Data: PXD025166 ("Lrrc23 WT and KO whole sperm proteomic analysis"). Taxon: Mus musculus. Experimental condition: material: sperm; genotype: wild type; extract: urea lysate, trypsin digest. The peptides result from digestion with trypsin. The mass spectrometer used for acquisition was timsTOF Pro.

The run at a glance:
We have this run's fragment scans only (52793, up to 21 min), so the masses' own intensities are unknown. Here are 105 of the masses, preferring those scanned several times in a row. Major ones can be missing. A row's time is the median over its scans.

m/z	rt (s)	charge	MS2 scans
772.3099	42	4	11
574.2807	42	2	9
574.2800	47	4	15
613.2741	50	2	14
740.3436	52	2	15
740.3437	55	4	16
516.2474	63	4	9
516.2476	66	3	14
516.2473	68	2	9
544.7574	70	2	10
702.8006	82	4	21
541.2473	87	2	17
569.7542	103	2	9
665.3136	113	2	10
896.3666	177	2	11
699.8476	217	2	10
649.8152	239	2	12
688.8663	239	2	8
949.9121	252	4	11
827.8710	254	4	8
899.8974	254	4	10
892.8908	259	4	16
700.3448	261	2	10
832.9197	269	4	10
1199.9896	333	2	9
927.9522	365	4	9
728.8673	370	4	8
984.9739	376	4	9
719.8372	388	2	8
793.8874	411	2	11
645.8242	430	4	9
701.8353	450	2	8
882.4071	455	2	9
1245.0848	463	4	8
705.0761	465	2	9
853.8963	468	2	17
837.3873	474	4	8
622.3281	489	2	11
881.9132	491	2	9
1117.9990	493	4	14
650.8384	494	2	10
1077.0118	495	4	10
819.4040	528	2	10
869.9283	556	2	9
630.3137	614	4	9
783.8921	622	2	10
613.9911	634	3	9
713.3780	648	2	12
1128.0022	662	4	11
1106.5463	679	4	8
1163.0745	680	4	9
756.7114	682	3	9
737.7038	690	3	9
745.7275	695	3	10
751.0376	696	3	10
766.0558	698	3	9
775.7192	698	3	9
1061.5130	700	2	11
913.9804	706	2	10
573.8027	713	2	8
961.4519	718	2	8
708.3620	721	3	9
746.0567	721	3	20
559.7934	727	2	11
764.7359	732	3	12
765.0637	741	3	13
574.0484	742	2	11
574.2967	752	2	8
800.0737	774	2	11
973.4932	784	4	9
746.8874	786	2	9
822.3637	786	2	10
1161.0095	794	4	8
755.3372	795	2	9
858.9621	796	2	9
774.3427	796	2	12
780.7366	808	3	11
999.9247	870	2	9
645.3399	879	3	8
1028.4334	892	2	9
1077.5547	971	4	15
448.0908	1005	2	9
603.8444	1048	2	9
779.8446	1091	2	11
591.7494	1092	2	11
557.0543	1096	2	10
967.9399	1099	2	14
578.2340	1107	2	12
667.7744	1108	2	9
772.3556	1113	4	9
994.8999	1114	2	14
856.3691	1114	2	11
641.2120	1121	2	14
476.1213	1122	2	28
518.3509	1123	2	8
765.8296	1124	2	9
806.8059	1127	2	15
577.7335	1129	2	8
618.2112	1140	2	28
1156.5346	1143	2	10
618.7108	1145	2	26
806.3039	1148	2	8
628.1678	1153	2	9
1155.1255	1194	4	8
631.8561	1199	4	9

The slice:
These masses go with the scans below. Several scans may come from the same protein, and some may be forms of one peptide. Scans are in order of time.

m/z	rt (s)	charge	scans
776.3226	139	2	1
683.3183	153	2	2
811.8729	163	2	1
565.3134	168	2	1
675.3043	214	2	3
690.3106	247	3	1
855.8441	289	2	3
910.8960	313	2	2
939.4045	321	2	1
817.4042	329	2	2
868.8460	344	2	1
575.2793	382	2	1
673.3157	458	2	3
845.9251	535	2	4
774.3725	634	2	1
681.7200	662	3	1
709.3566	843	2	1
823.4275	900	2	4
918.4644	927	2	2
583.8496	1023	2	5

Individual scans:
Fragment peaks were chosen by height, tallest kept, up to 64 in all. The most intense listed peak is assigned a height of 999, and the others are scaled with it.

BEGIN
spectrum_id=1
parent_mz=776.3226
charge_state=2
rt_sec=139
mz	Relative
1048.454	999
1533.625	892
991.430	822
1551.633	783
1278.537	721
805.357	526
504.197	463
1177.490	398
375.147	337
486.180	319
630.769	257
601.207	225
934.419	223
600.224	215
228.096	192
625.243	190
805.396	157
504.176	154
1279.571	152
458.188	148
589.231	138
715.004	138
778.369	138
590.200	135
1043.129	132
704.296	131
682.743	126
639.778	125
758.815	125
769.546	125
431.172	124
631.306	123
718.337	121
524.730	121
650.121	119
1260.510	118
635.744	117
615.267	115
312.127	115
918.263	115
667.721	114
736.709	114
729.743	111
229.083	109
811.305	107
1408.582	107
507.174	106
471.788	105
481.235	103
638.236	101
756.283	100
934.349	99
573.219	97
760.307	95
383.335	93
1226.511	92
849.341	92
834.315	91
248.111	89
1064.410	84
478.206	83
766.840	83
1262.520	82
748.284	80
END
Peak assignments: b3 (375.147), b4-H2O (486.180), b4 (504.197), y11^2 (524.730), b6-H2O (600.224), y13-H2O^2 (630.769), y6 (631.306), y13^2 (639.778), y14^2 (704.296), y7 (718.337), y8 (805.357), b8 (834.315), y9 (934.419), y10 (991.430), y11 (1048.454), y12 (1177.490), y13-H2O (1260.510), y13 (1278.537), parent (1551.633)
Candidates, best first:
* [Carbamidomethyl]-SETEGGESSDSQGPK - favoured, 80%
* SE[Carbamidomethyl]TEGGESSDSQGPK - outside chance, 5%
The doubt is over which residue is modified.
Source protein: ATP-dependent RNA helicase DDX4 (Ddx4, Q61496)

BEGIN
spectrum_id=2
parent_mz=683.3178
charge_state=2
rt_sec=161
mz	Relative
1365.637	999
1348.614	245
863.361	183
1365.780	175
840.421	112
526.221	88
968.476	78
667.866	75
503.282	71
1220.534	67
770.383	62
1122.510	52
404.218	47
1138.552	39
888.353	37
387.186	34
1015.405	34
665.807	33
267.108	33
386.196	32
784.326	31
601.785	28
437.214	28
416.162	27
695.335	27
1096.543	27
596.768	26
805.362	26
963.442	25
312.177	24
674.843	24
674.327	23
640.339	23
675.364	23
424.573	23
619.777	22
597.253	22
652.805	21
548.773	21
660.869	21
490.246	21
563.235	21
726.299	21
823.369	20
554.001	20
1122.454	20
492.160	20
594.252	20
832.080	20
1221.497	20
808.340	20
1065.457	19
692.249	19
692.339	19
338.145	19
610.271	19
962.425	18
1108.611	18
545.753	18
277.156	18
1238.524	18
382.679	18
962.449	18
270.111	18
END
Peak assignments: b3 (270.111), int AEH (338.145), y3-H2O (386.196), y3-NH3 (387.186), y3 (404.218), int AEHV (437.214), y4 (503.282), b5 (526.221), b10^2 (545.753), y9^2 (548.773), b6 (597.253), b11^2 (610.271), y5 (640.339), parent-H2O^2 (674.327), b7 (726.299), y7 (840.421), b8 (863.361), b9 (962.425), y8 (968.476), y9 (1096.543), parent (1365.637)
Candidates, best first:
* PGDQQAEHVQEK - secure, 99%
Source protein: HDGF like 1 (Hdgfl1, Q2VPR5)

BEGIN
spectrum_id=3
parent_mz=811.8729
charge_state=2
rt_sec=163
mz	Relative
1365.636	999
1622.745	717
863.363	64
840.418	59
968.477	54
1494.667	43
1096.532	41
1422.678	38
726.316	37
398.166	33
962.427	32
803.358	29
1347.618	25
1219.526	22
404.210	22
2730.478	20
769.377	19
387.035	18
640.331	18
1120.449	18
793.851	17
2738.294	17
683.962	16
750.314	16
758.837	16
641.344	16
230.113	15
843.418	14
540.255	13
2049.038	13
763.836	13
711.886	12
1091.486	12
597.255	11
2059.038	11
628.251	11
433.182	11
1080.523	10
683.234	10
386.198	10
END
Against scan 2, the neutral mass is about 257.11 Da heavier. The peaks in common include that scan's y3, y5, y7, y8 and y9. Moved by the same mass: scan 2's b8 to 1120.449 (b10 here), b9 to 1219.526 (b11 here).
Peak assignments: a2 (230.113), y3-H2O (386.198), int PGDQ (398.166), y3 (404.210), y9-NH3^2 (540.255), int PGDQQA (597.255), y5 (640.331), y6 (769.377), parent-NH3^2 (803.358), y7 (840.418), y8 (968.477), y9 (1096.532), b10 (1120.449), b11 (1219.526), y12-H2O (1347.618), y12 (1365.636), y13 (1494.667)
Candidates, best first:
* [Carbamidomethyl]-AEPGDQQAEHVQEK - probable, 85%
Source protein: HDGF like 1 (Hdgfl1, Q2VPR5)

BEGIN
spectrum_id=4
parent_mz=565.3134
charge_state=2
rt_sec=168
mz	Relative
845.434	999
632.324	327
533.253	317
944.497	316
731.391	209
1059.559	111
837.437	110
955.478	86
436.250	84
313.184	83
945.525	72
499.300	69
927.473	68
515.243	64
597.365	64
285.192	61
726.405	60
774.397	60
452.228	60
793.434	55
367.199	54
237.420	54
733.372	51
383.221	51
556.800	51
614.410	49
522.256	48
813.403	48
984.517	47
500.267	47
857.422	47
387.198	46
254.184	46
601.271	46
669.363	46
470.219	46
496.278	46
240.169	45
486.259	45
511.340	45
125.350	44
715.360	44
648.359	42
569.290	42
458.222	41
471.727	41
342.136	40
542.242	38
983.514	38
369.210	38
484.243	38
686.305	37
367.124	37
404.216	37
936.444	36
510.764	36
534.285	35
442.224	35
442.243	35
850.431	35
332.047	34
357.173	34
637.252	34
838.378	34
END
Peak assignments: b2 (285.192), int VNV (313.184), int VEQ (357.173), y3 (404.216), y4-H2O (515.243), y4 (533.253), parent-NH3^2 (556.800), b5 (597.365), y5 (632.324), b6 (726.405), y6 (731.391), b7-NH3 (837.437), y7 (845.434), y8-NH3 (927.473), y8 (944.497), b8 (983.514), b8 13C (984.517)
Candidates, best first:
* [Carbamidomethyl]-KVNVVEQEK - favoured, 75%
* K[Carbamidomethyl]VNVVEQEK - outside chance, 10%
The doubt is over which residue is modified.
Source protein: Alpha-enolase (Eno1, P17182)

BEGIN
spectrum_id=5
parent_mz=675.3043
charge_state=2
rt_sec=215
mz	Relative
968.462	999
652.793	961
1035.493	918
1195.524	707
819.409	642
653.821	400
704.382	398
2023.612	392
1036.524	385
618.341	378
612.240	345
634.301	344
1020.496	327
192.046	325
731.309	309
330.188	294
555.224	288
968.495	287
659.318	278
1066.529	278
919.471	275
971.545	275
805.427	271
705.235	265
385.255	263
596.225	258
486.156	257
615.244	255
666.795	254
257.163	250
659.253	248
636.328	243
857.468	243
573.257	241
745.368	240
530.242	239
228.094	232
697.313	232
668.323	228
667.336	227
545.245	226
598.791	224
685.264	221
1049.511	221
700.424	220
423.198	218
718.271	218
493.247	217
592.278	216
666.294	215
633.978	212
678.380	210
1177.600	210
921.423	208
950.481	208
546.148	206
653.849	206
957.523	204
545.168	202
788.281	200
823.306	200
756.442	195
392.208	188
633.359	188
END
Peak assignments: y4 (392.208), y7 (633.359), parent-H2O^2 (666.294), parent-NH3^2 (666.795), y8 (704.382), b7 (788.281), y9 (819.409), y11 (1035.493), y12 (1195.524)
Candidates, best first:
* [Carbamidomethyl]-PC[Carbamidomethyl]SEDAAAVSASK - favoured, 65%
Source protein: Deoxyuridine 5'-triphosphate nucleotidohydrolase (Dut, Q9CQ43), if the peptide is right

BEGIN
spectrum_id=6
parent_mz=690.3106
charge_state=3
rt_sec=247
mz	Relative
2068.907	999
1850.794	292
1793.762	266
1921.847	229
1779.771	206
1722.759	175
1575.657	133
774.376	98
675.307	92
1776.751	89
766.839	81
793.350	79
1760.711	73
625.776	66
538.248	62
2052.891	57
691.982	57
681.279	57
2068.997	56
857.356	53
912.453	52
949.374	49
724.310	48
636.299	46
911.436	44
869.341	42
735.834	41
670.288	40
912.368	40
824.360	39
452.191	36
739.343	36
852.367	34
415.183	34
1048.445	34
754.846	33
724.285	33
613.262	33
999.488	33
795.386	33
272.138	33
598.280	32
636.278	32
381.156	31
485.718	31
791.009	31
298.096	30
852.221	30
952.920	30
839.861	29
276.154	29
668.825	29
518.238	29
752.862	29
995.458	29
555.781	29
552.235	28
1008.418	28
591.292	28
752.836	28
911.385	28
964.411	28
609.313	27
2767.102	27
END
Peak assignments: b3-H2O (272.138), y2 (276.154), y4 (538.248), y10-H2O^2 (598.280), b7 (670.288), y5 (675.307), y13^2 (735.834), y6 (774.376), y14^2 (793.350), b16^2 (839.861), y7 (911.436), b18-H2O^2 (952.920), y15 (1722.759), b17-NH3 (1776.751), y16 (1779.771), b17 (1793.762), y17 (1850.794), y18 (1921.847), parent (2068.907)
Candidates, best first:
* FAAGHDAEGSQSHVHFDEK - secure, 99%
Source protein: Adipose-secreted signaling protein (Adissp, Q9D1K7)

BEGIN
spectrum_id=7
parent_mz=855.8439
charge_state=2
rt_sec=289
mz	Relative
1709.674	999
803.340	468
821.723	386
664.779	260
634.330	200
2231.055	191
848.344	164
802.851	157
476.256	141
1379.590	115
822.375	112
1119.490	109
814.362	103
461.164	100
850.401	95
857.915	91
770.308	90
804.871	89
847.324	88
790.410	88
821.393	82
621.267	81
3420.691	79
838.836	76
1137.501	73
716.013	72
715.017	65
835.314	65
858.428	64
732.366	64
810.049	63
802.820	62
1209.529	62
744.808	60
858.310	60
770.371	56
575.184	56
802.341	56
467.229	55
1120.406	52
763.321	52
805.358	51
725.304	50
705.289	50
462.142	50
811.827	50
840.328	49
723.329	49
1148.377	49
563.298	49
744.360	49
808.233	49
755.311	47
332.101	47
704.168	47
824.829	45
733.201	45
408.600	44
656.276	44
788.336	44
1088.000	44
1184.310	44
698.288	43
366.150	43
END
Peak assignments: b3 (332.101), y4 (476.256), y5 (563.298), b5 (575.184), y6 (634.330), y14^2 (770.308), parent-NH3^2 (847.324), y8 (850.401), y11-NH3 (1119.490), b11 (1148.377), y13 (1379.590)
Candidates, best first:
* [Carbamidomethyl]-GGC[Carbamidomethyl]QDGNDSEASGPFR - uncertain, 40%
Source protein: ATP-dependent RNA helicase DDX4 (Ddx4, Q61496), if the peptide is right

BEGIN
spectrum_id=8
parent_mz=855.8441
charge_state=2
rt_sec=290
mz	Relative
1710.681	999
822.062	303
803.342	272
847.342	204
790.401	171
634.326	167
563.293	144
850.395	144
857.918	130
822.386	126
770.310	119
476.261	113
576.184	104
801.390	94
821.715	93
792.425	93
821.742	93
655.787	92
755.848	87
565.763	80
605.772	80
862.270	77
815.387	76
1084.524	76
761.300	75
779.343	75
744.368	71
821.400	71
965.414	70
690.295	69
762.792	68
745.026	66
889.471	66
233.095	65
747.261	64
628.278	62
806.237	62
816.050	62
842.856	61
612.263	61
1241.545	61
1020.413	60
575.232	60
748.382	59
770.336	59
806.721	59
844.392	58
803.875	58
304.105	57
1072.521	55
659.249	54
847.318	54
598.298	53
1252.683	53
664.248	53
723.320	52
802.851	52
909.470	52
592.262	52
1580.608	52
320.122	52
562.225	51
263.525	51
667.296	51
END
Peak assignments: a3 (304.105), y4 (476.261), y5 (563.293), y6 (634.326), y13^2 (690.295), y14-H2O^2 (761.300), y14^2 (770.310), parent-NH3^2 (847.318), y8 (850.395), parent (1710.681)
Candidates, best first:
* [Carbamidomethyl]-GGC[Carbamidomethyl]QDGNDSEASGPFR - outside chance, 35%
Source protein: ATP-dependent RNA helicase DDX4 (Ddx4, Q61496), if the peptide is right

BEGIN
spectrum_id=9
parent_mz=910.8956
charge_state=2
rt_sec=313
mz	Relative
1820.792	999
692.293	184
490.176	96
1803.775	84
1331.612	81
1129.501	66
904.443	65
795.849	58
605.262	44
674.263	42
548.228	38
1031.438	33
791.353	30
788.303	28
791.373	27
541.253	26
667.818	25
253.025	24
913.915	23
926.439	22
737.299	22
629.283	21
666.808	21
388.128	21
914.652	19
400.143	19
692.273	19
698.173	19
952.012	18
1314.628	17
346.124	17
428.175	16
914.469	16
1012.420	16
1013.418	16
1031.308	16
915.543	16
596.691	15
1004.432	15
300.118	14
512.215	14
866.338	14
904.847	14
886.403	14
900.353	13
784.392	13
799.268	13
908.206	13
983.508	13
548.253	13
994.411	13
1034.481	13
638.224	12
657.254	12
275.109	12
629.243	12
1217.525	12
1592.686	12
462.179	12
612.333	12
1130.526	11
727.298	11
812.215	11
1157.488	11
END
Peak assignments: b3 (346.124), int PSNE (428.175), a5 (462.179), b5 (490.176), y6 (605.262), b7 (674.263), y7 (692.293), b8 (788.303), y16^2 (795.849), y9 (904.443), b10-H2O (1012.420), b10-H2O 13C (1013.418), b11 (1129.501), y12-NH3 (1217.525), y13 (1331.612), parent (1820.792)
Candidates, best first:
* TEDGSPSNELVSGGSDNR - secure, 99%
Source protein: Elongator complex protein 2 (Elp2, Q91WG4)

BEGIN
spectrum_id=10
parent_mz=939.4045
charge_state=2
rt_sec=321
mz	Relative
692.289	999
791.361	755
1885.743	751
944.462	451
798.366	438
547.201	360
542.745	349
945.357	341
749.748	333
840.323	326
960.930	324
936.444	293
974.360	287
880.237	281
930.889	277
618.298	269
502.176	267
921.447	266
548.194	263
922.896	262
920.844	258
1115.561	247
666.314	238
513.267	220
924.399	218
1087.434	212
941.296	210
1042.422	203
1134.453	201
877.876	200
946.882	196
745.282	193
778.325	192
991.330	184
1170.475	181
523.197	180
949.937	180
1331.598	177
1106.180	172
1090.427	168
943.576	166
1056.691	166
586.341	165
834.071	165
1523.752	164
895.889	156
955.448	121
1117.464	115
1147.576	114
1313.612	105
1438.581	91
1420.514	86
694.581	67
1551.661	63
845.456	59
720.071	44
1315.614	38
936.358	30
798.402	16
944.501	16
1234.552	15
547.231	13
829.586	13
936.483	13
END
Peak assignments: b5 (547.201), y13^2 (666.314), y7 (692.289), y8 (791.361), parent-NH3^2 (930.889), b9 (974.360), b10 (1087.434), y12 (1234.552), y13-H2O (1313.612), y13 (1331.598)
Candidates, best first:
* [Carbamidomethyl]-TEDGSPSNELVSGGSDNR - outside chance, 35%
Source protein: Elongator complex protein 2 (Elp2, Q91WG4), if the peptide is right

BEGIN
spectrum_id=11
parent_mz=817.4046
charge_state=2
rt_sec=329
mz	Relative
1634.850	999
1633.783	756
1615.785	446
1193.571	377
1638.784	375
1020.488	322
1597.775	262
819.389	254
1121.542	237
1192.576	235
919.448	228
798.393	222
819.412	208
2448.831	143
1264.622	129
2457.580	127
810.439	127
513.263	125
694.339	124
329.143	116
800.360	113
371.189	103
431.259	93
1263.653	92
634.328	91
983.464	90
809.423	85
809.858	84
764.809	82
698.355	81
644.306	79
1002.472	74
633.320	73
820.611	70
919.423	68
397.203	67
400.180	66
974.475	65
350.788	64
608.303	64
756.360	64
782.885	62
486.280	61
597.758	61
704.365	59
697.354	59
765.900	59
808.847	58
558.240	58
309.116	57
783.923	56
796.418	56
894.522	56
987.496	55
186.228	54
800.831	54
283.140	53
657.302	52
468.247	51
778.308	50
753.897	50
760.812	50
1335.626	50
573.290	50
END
Peak assignments: int DAAA (329.143), b4 (371.189), int DGNI (400.180), y4 (431.259), b6 (513.263), y6 (633.320), y15-H2O^2 (694.339), b8-H2O (697.354), y7 (704.365), b9-H2O (798.393), y9 (919.448), b11-H2O (983.464), y10-H2O (1002.472), y10 (1020.488), y11 (1121.542), y12 (1192.576)
Candidates, best first:
* IDAAAATTTNASDGNIK - secure, 99%
Source protein: Protein FAM13B (Fam13b, Q8K2H3)

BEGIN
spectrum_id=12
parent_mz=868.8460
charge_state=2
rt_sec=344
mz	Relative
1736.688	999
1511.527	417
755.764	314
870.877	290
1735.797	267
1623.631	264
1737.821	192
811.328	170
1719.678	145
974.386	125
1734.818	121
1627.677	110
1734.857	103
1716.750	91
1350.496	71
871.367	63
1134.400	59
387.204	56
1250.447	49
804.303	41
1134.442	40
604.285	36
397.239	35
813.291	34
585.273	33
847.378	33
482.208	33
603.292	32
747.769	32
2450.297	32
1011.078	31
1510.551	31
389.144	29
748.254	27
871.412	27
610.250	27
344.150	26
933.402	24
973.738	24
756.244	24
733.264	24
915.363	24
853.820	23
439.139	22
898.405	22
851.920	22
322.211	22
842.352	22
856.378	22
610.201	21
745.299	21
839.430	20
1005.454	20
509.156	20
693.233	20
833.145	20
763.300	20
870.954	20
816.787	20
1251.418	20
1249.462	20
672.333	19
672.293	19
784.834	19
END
Peak assignments: b3 (387.204), b5-H2O (585.273), b5 (603.292), y5 (610.250), b6-H2O (745.299), y12^2 (755.764), b6 (763.300), y7 (811.328), y8 (974.386), y9 (1134.400), y10 (1249.462), y11 (1350.496), y12 (1510.551), y13 (1623.631), parent (1736.688)
Candidates, best first:
* LLC[Carbamidomethyl]TDC[Carbamidomethyl]YSNEC[Carbamidomethyl]SSK - secure, 99%
Source protein: Four and a half LIM domains protein 5 (Fhl5, Q9WTX7)

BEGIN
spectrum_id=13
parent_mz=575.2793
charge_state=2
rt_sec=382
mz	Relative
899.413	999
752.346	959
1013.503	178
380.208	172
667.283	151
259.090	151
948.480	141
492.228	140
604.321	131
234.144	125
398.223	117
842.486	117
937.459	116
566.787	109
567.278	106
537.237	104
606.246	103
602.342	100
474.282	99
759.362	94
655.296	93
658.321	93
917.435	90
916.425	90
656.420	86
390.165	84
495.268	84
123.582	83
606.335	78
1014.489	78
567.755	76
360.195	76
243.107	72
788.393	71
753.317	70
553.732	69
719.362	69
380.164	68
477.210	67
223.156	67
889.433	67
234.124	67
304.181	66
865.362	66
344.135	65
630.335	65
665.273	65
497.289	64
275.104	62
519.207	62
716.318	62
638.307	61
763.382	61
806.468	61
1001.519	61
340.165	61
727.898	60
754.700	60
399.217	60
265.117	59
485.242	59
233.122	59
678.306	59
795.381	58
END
Peak assignments: a2 (223.156), y2 (234.144), b3-H2O (380.208), int PYE (390.165), b3 (398.223), y4 (492.228), b4 (495.268), int PYEE (519.207), int FPYE (537.237), y5 (655.296), y6 (752.346), y7 (899.413), b7 (916.425), b7 13C (917.435)
Candidates, best first:
* HLFPYEESK - secure, 99%
Source protein: HDGF like 1 (Hdgfl1, Q2VPR5)

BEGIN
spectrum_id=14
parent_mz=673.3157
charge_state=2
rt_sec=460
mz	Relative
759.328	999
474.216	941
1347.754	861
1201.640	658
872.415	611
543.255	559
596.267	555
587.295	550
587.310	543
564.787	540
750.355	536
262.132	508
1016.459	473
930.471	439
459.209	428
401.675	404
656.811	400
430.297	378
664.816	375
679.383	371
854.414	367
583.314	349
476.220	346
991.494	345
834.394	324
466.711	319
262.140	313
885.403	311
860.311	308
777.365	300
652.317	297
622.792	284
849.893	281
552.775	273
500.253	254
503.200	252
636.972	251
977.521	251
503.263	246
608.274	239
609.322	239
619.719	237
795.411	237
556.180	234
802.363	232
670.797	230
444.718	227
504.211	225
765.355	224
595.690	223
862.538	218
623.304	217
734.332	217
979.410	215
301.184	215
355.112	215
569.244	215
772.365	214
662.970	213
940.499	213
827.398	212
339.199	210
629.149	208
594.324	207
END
Peak assignments: y2 (262.140), b4 (459.209), y4 (474.216), int IEHY (543.255), y5 (587.310), b5 (596.267), y10^2 (622.792), y6 (750.355), b6 (759.328), b7-H2O (854.414), b7 (872.415), y8 (1016.459)
Candidates, best first:
* TDIEHYIPDDK - secure, 99%
Source protein: Hyaluronidase PH-20 (Spam1, P48794)

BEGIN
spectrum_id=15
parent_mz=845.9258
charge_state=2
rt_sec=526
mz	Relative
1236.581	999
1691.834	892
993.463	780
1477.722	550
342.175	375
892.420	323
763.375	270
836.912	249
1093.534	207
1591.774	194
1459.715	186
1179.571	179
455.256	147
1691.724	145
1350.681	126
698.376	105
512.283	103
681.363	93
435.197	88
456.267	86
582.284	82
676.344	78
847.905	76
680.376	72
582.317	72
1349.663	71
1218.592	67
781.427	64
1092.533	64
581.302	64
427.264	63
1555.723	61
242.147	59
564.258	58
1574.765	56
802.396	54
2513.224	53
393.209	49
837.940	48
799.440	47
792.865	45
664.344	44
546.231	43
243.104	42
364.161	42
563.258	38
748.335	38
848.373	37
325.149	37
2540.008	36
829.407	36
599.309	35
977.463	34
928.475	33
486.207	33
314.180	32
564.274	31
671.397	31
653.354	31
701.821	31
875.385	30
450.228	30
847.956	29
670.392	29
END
Peak assignments: nothing assigned
Candidates, best first: no reliable match

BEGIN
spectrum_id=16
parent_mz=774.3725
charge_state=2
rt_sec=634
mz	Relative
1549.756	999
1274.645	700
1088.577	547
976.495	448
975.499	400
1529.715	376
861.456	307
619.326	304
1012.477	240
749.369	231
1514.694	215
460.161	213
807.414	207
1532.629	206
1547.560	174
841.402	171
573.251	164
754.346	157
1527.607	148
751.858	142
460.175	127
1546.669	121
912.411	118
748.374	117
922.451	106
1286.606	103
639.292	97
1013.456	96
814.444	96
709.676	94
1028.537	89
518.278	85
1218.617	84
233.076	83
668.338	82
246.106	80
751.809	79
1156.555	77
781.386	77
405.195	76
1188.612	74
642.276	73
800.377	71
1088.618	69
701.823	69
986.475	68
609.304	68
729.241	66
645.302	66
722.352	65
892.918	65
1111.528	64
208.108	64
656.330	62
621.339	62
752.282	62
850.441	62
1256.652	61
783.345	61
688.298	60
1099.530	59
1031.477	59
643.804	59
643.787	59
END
Peak assignments: a2 (246.106), y3 (405.195), b4 (460.161), y4 (518.278), b5 (573.251), y5 (619.326), y6 (748.374), b7-NH3 (783.345), b7 (800.377), y7 (861.456), y8 (975.499), y8 13C (976.495), b9-NH3 (1013.456), y9 (1088.577), y11-H2O (1256.652), y11 (1274.645)
Candidates, best first:
* [Carbamidomethyl]-SEGELNLETLEEK - uncertain, 50%
* SE[Carbamidomethyl]GELNLETLEEK - outside chance, 20%
The doubt is over which residue is modified.
Source protein: A-kinase anchor protein 4 (Akap4, Q60662), if the peptide is right

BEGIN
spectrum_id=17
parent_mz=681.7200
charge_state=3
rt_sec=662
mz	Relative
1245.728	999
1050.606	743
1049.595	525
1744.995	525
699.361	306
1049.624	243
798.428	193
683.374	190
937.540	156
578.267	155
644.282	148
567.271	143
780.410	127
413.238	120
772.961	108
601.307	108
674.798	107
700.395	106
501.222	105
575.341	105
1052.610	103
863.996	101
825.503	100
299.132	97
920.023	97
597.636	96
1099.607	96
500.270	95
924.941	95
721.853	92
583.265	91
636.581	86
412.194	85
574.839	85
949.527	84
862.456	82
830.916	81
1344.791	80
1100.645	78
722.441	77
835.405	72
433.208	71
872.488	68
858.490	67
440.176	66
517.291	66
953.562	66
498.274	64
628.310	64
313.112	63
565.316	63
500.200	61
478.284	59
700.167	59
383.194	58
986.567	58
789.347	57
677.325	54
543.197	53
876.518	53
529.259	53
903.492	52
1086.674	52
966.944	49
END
Peak assignments: int DVVV (413.238), b4 (501.222), y10^2 (574.839), y10^2 13C (575.341), int PQSHQ (578.267), b5-NH3 (583.265), b6 (699.361), y13^2 (722.441), b7-H2O (780.410), b7 (798.428), y16-H2O^2 (863.996), y9 (1049.624), y11 (1245.728), y12 (1344.791), y16 (1744.995)
Candidates, best first:
* [Carbamidomethyl]-LQSDVVVPVPQSHQVLIK - outside chance, 30%
Source protein: Quinone oxidoreductase (Cryz, P47199), if the peptide is right

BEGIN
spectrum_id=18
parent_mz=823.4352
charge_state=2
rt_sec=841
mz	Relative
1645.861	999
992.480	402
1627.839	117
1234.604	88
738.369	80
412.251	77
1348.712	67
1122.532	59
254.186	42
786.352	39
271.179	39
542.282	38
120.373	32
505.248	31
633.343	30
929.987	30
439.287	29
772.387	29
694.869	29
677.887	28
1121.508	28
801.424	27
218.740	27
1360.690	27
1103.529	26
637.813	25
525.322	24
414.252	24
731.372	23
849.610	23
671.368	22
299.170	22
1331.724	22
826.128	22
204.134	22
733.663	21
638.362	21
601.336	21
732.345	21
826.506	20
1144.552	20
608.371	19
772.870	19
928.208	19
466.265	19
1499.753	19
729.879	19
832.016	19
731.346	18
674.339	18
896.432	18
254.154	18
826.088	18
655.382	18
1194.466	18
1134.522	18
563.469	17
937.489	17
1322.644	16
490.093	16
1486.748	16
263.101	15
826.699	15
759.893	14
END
Peak assignments: y2 (204.134), a2 (271.179), b2 (299.170), b3 (412.251), y4 (505.248), y5 (633.343), y11^2 (674.339), y12-NH3^2 (729.879), y6-NH3 (731.346), y12^2 (738.369), y8 (992.480), y9-H2O (1103.529), y9 (1121.508), y10 (1234.604), b12 (1499.753), parent (1645.861)
Candidates, best first:
* [Carbamidomethyl]-LQLLEPFDKWDGK - probable, 90%
Source protein: Aconitate hydratase, mitochondrial (Aco2, Q99KI0)

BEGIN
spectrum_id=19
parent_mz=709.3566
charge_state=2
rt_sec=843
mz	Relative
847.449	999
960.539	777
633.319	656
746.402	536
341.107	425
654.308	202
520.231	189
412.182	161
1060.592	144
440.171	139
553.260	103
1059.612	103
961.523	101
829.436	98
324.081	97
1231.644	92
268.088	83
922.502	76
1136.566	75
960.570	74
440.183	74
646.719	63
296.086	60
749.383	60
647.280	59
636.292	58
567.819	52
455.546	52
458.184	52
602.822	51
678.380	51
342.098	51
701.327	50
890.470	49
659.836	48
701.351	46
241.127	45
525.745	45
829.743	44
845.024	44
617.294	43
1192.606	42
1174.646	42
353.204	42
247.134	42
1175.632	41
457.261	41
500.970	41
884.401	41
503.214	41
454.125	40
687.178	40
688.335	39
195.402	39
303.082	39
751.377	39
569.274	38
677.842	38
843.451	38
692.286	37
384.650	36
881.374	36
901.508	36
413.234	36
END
Peak assignments: b3-H2O (341.107), b4-H2O (440.183), int TLLE (457.261), b4 (458.184), y4-NH3 (503.214), y4 (520.231), b5-H2O (553.260), y5 (633.319), b6-H2O (654.308), y6 (746.402), y7-H2O (829.436), y7 (847.449), y8 (960.539), y9 (1059.612), y10 (1174.646), y11 (1231.644)
Candidates, best first:
* E[Carbamidomethyl]GDVLTLLESER - uncertain, 50%
* EGD[Carbamidomethyl]VLTLLESER - outside chance, 25%
* [Carbamidomethyl]-EGDVLTLLESER - outside chance, 10%
The doubt is over which residue is modified.
Source protein: Small ribosomal subunit protein eS28 (Rps28, P62858)

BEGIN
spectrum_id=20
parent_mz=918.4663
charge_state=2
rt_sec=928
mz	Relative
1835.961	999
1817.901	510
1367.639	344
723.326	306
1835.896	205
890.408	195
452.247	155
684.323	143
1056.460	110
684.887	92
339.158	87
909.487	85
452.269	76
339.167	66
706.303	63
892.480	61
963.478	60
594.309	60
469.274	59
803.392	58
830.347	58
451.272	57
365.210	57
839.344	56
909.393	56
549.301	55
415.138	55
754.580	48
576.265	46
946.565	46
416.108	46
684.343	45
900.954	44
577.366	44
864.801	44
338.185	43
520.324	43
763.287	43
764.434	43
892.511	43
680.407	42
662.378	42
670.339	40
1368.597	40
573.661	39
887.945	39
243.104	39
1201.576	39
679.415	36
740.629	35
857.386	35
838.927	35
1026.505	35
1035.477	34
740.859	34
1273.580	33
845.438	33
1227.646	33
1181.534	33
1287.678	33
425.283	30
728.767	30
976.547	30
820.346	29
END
Peak assignments: nothing assigned
Candidates, best first: no peptide assigned

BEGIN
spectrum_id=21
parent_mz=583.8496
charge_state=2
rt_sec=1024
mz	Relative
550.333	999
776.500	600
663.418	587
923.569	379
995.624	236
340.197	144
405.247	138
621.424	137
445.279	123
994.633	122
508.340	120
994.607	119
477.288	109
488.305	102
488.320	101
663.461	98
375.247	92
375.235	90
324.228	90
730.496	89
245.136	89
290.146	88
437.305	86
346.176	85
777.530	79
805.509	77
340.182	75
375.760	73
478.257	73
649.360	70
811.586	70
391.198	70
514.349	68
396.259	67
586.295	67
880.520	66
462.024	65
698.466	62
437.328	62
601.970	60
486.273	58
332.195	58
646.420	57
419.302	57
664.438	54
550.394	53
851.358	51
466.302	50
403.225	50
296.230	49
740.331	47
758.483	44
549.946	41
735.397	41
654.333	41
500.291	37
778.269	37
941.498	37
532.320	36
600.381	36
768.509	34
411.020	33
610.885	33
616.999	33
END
Peak assignments: int LLP (324.228), int AFL (332.195), y3 (340.197), b4 (391.198), int AFLL (445.279), b5-H2O (486.273), y5 (550.333), y6 (663.418), y7 (776.500), y8 (923.569), y9 (994.607)
Candidates, best first:
* TAAFLLPILAH - secure, 99%
Source protein: ATP-dependent RNA helicase DDX4 (Ddx4, Q61496)

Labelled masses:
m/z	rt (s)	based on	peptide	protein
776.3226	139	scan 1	[Carbamidomethyl]-SETEGGESSDSQGPK (site uncertain)	Ddx4
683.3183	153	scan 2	PGDQQAEHVQEK	Hdgfl1
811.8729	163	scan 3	[Carbamidomethyl]-AEPGDQQAEHVQEK	Hdgfl1
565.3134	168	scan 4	[Carbamidomethyl]-KVNVVEQEK (site uncertain)	Eno1
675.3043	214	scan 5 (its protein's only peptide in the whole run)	[Carbamidomethyl]-PC[Carbamidomethyl]SEDAAAVSASK (uncertain)	Dut, if the peptide is right (rests on one peptide)
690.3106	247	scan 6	FAAGHDAEGSQSHVHFDEK	Adissp
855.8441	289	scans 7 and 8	[Carbamidomethyl]-GGC[Carbamidomethyl]QDGNDSEASGPFR (only a guess)	Ddx4, if the peptide is right
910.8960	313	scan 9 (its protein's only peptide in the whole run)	TEDGSPSNELVSGGSDNR	Elp2 (rests on one peptide)
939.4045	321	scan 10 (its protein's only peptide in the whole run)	[Carbamidomethyl]-TEDGSPSNELVSGGSDNR (only a guess)	Elp2, if the peptide is right (rests on one peptide)
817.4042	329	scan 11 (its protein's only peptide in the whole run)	IDAAAATTTNASDGNIK	Fam13b (rests on one peptide)
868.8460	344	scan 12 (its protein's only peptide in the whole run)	LLC[Carbamidomethyl]TDC[Carbamidomethyl]YSNEC[Carbamidomethyl]SSK	Fhl5 (rests on one peptide)
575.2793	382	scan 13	HLFPYEESK	Hdgfl1
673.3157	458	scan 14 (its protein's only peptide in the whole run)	TDIEHYIPDDK	Spam1 (rests on one peptide)
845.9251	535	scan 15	unknown	-
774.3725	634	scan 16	[Carbamidomethyl]-SEGELNLETLEEK (uncertain)	Akap4, if the peptide is right
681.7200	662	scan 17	[Carbamidomethyl]-LQSDVVVPVPQSHQVLIK (only a guess)	Cryz, if the peptide is right
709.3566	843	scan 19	E[Carbamidomethyl]GDVLTLLESER (site uncertain)	Rps28
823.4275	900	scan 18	[Carbamidomethyl]-LQLLEPFDKWDGK	Aco2
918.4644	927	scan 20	unknown	-
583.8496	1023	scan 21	TAAFLLPILAH	Ddx4

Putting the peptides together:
- Scans 1 and 21: 2 peptides of ATP-dependent RNA helicase DDX4 (Ddx4, Q61496). These scans cover residues 202-216 and 312-322 of its 702 residues. Scans 7 and 8 may belong here too.
- Scans 2, 3 and 13: 3 peptides of HDGF like 1 (Hdgfl1, Q2VPR5). These scans cover residues 55-63 and 165-178 of its 283 residues.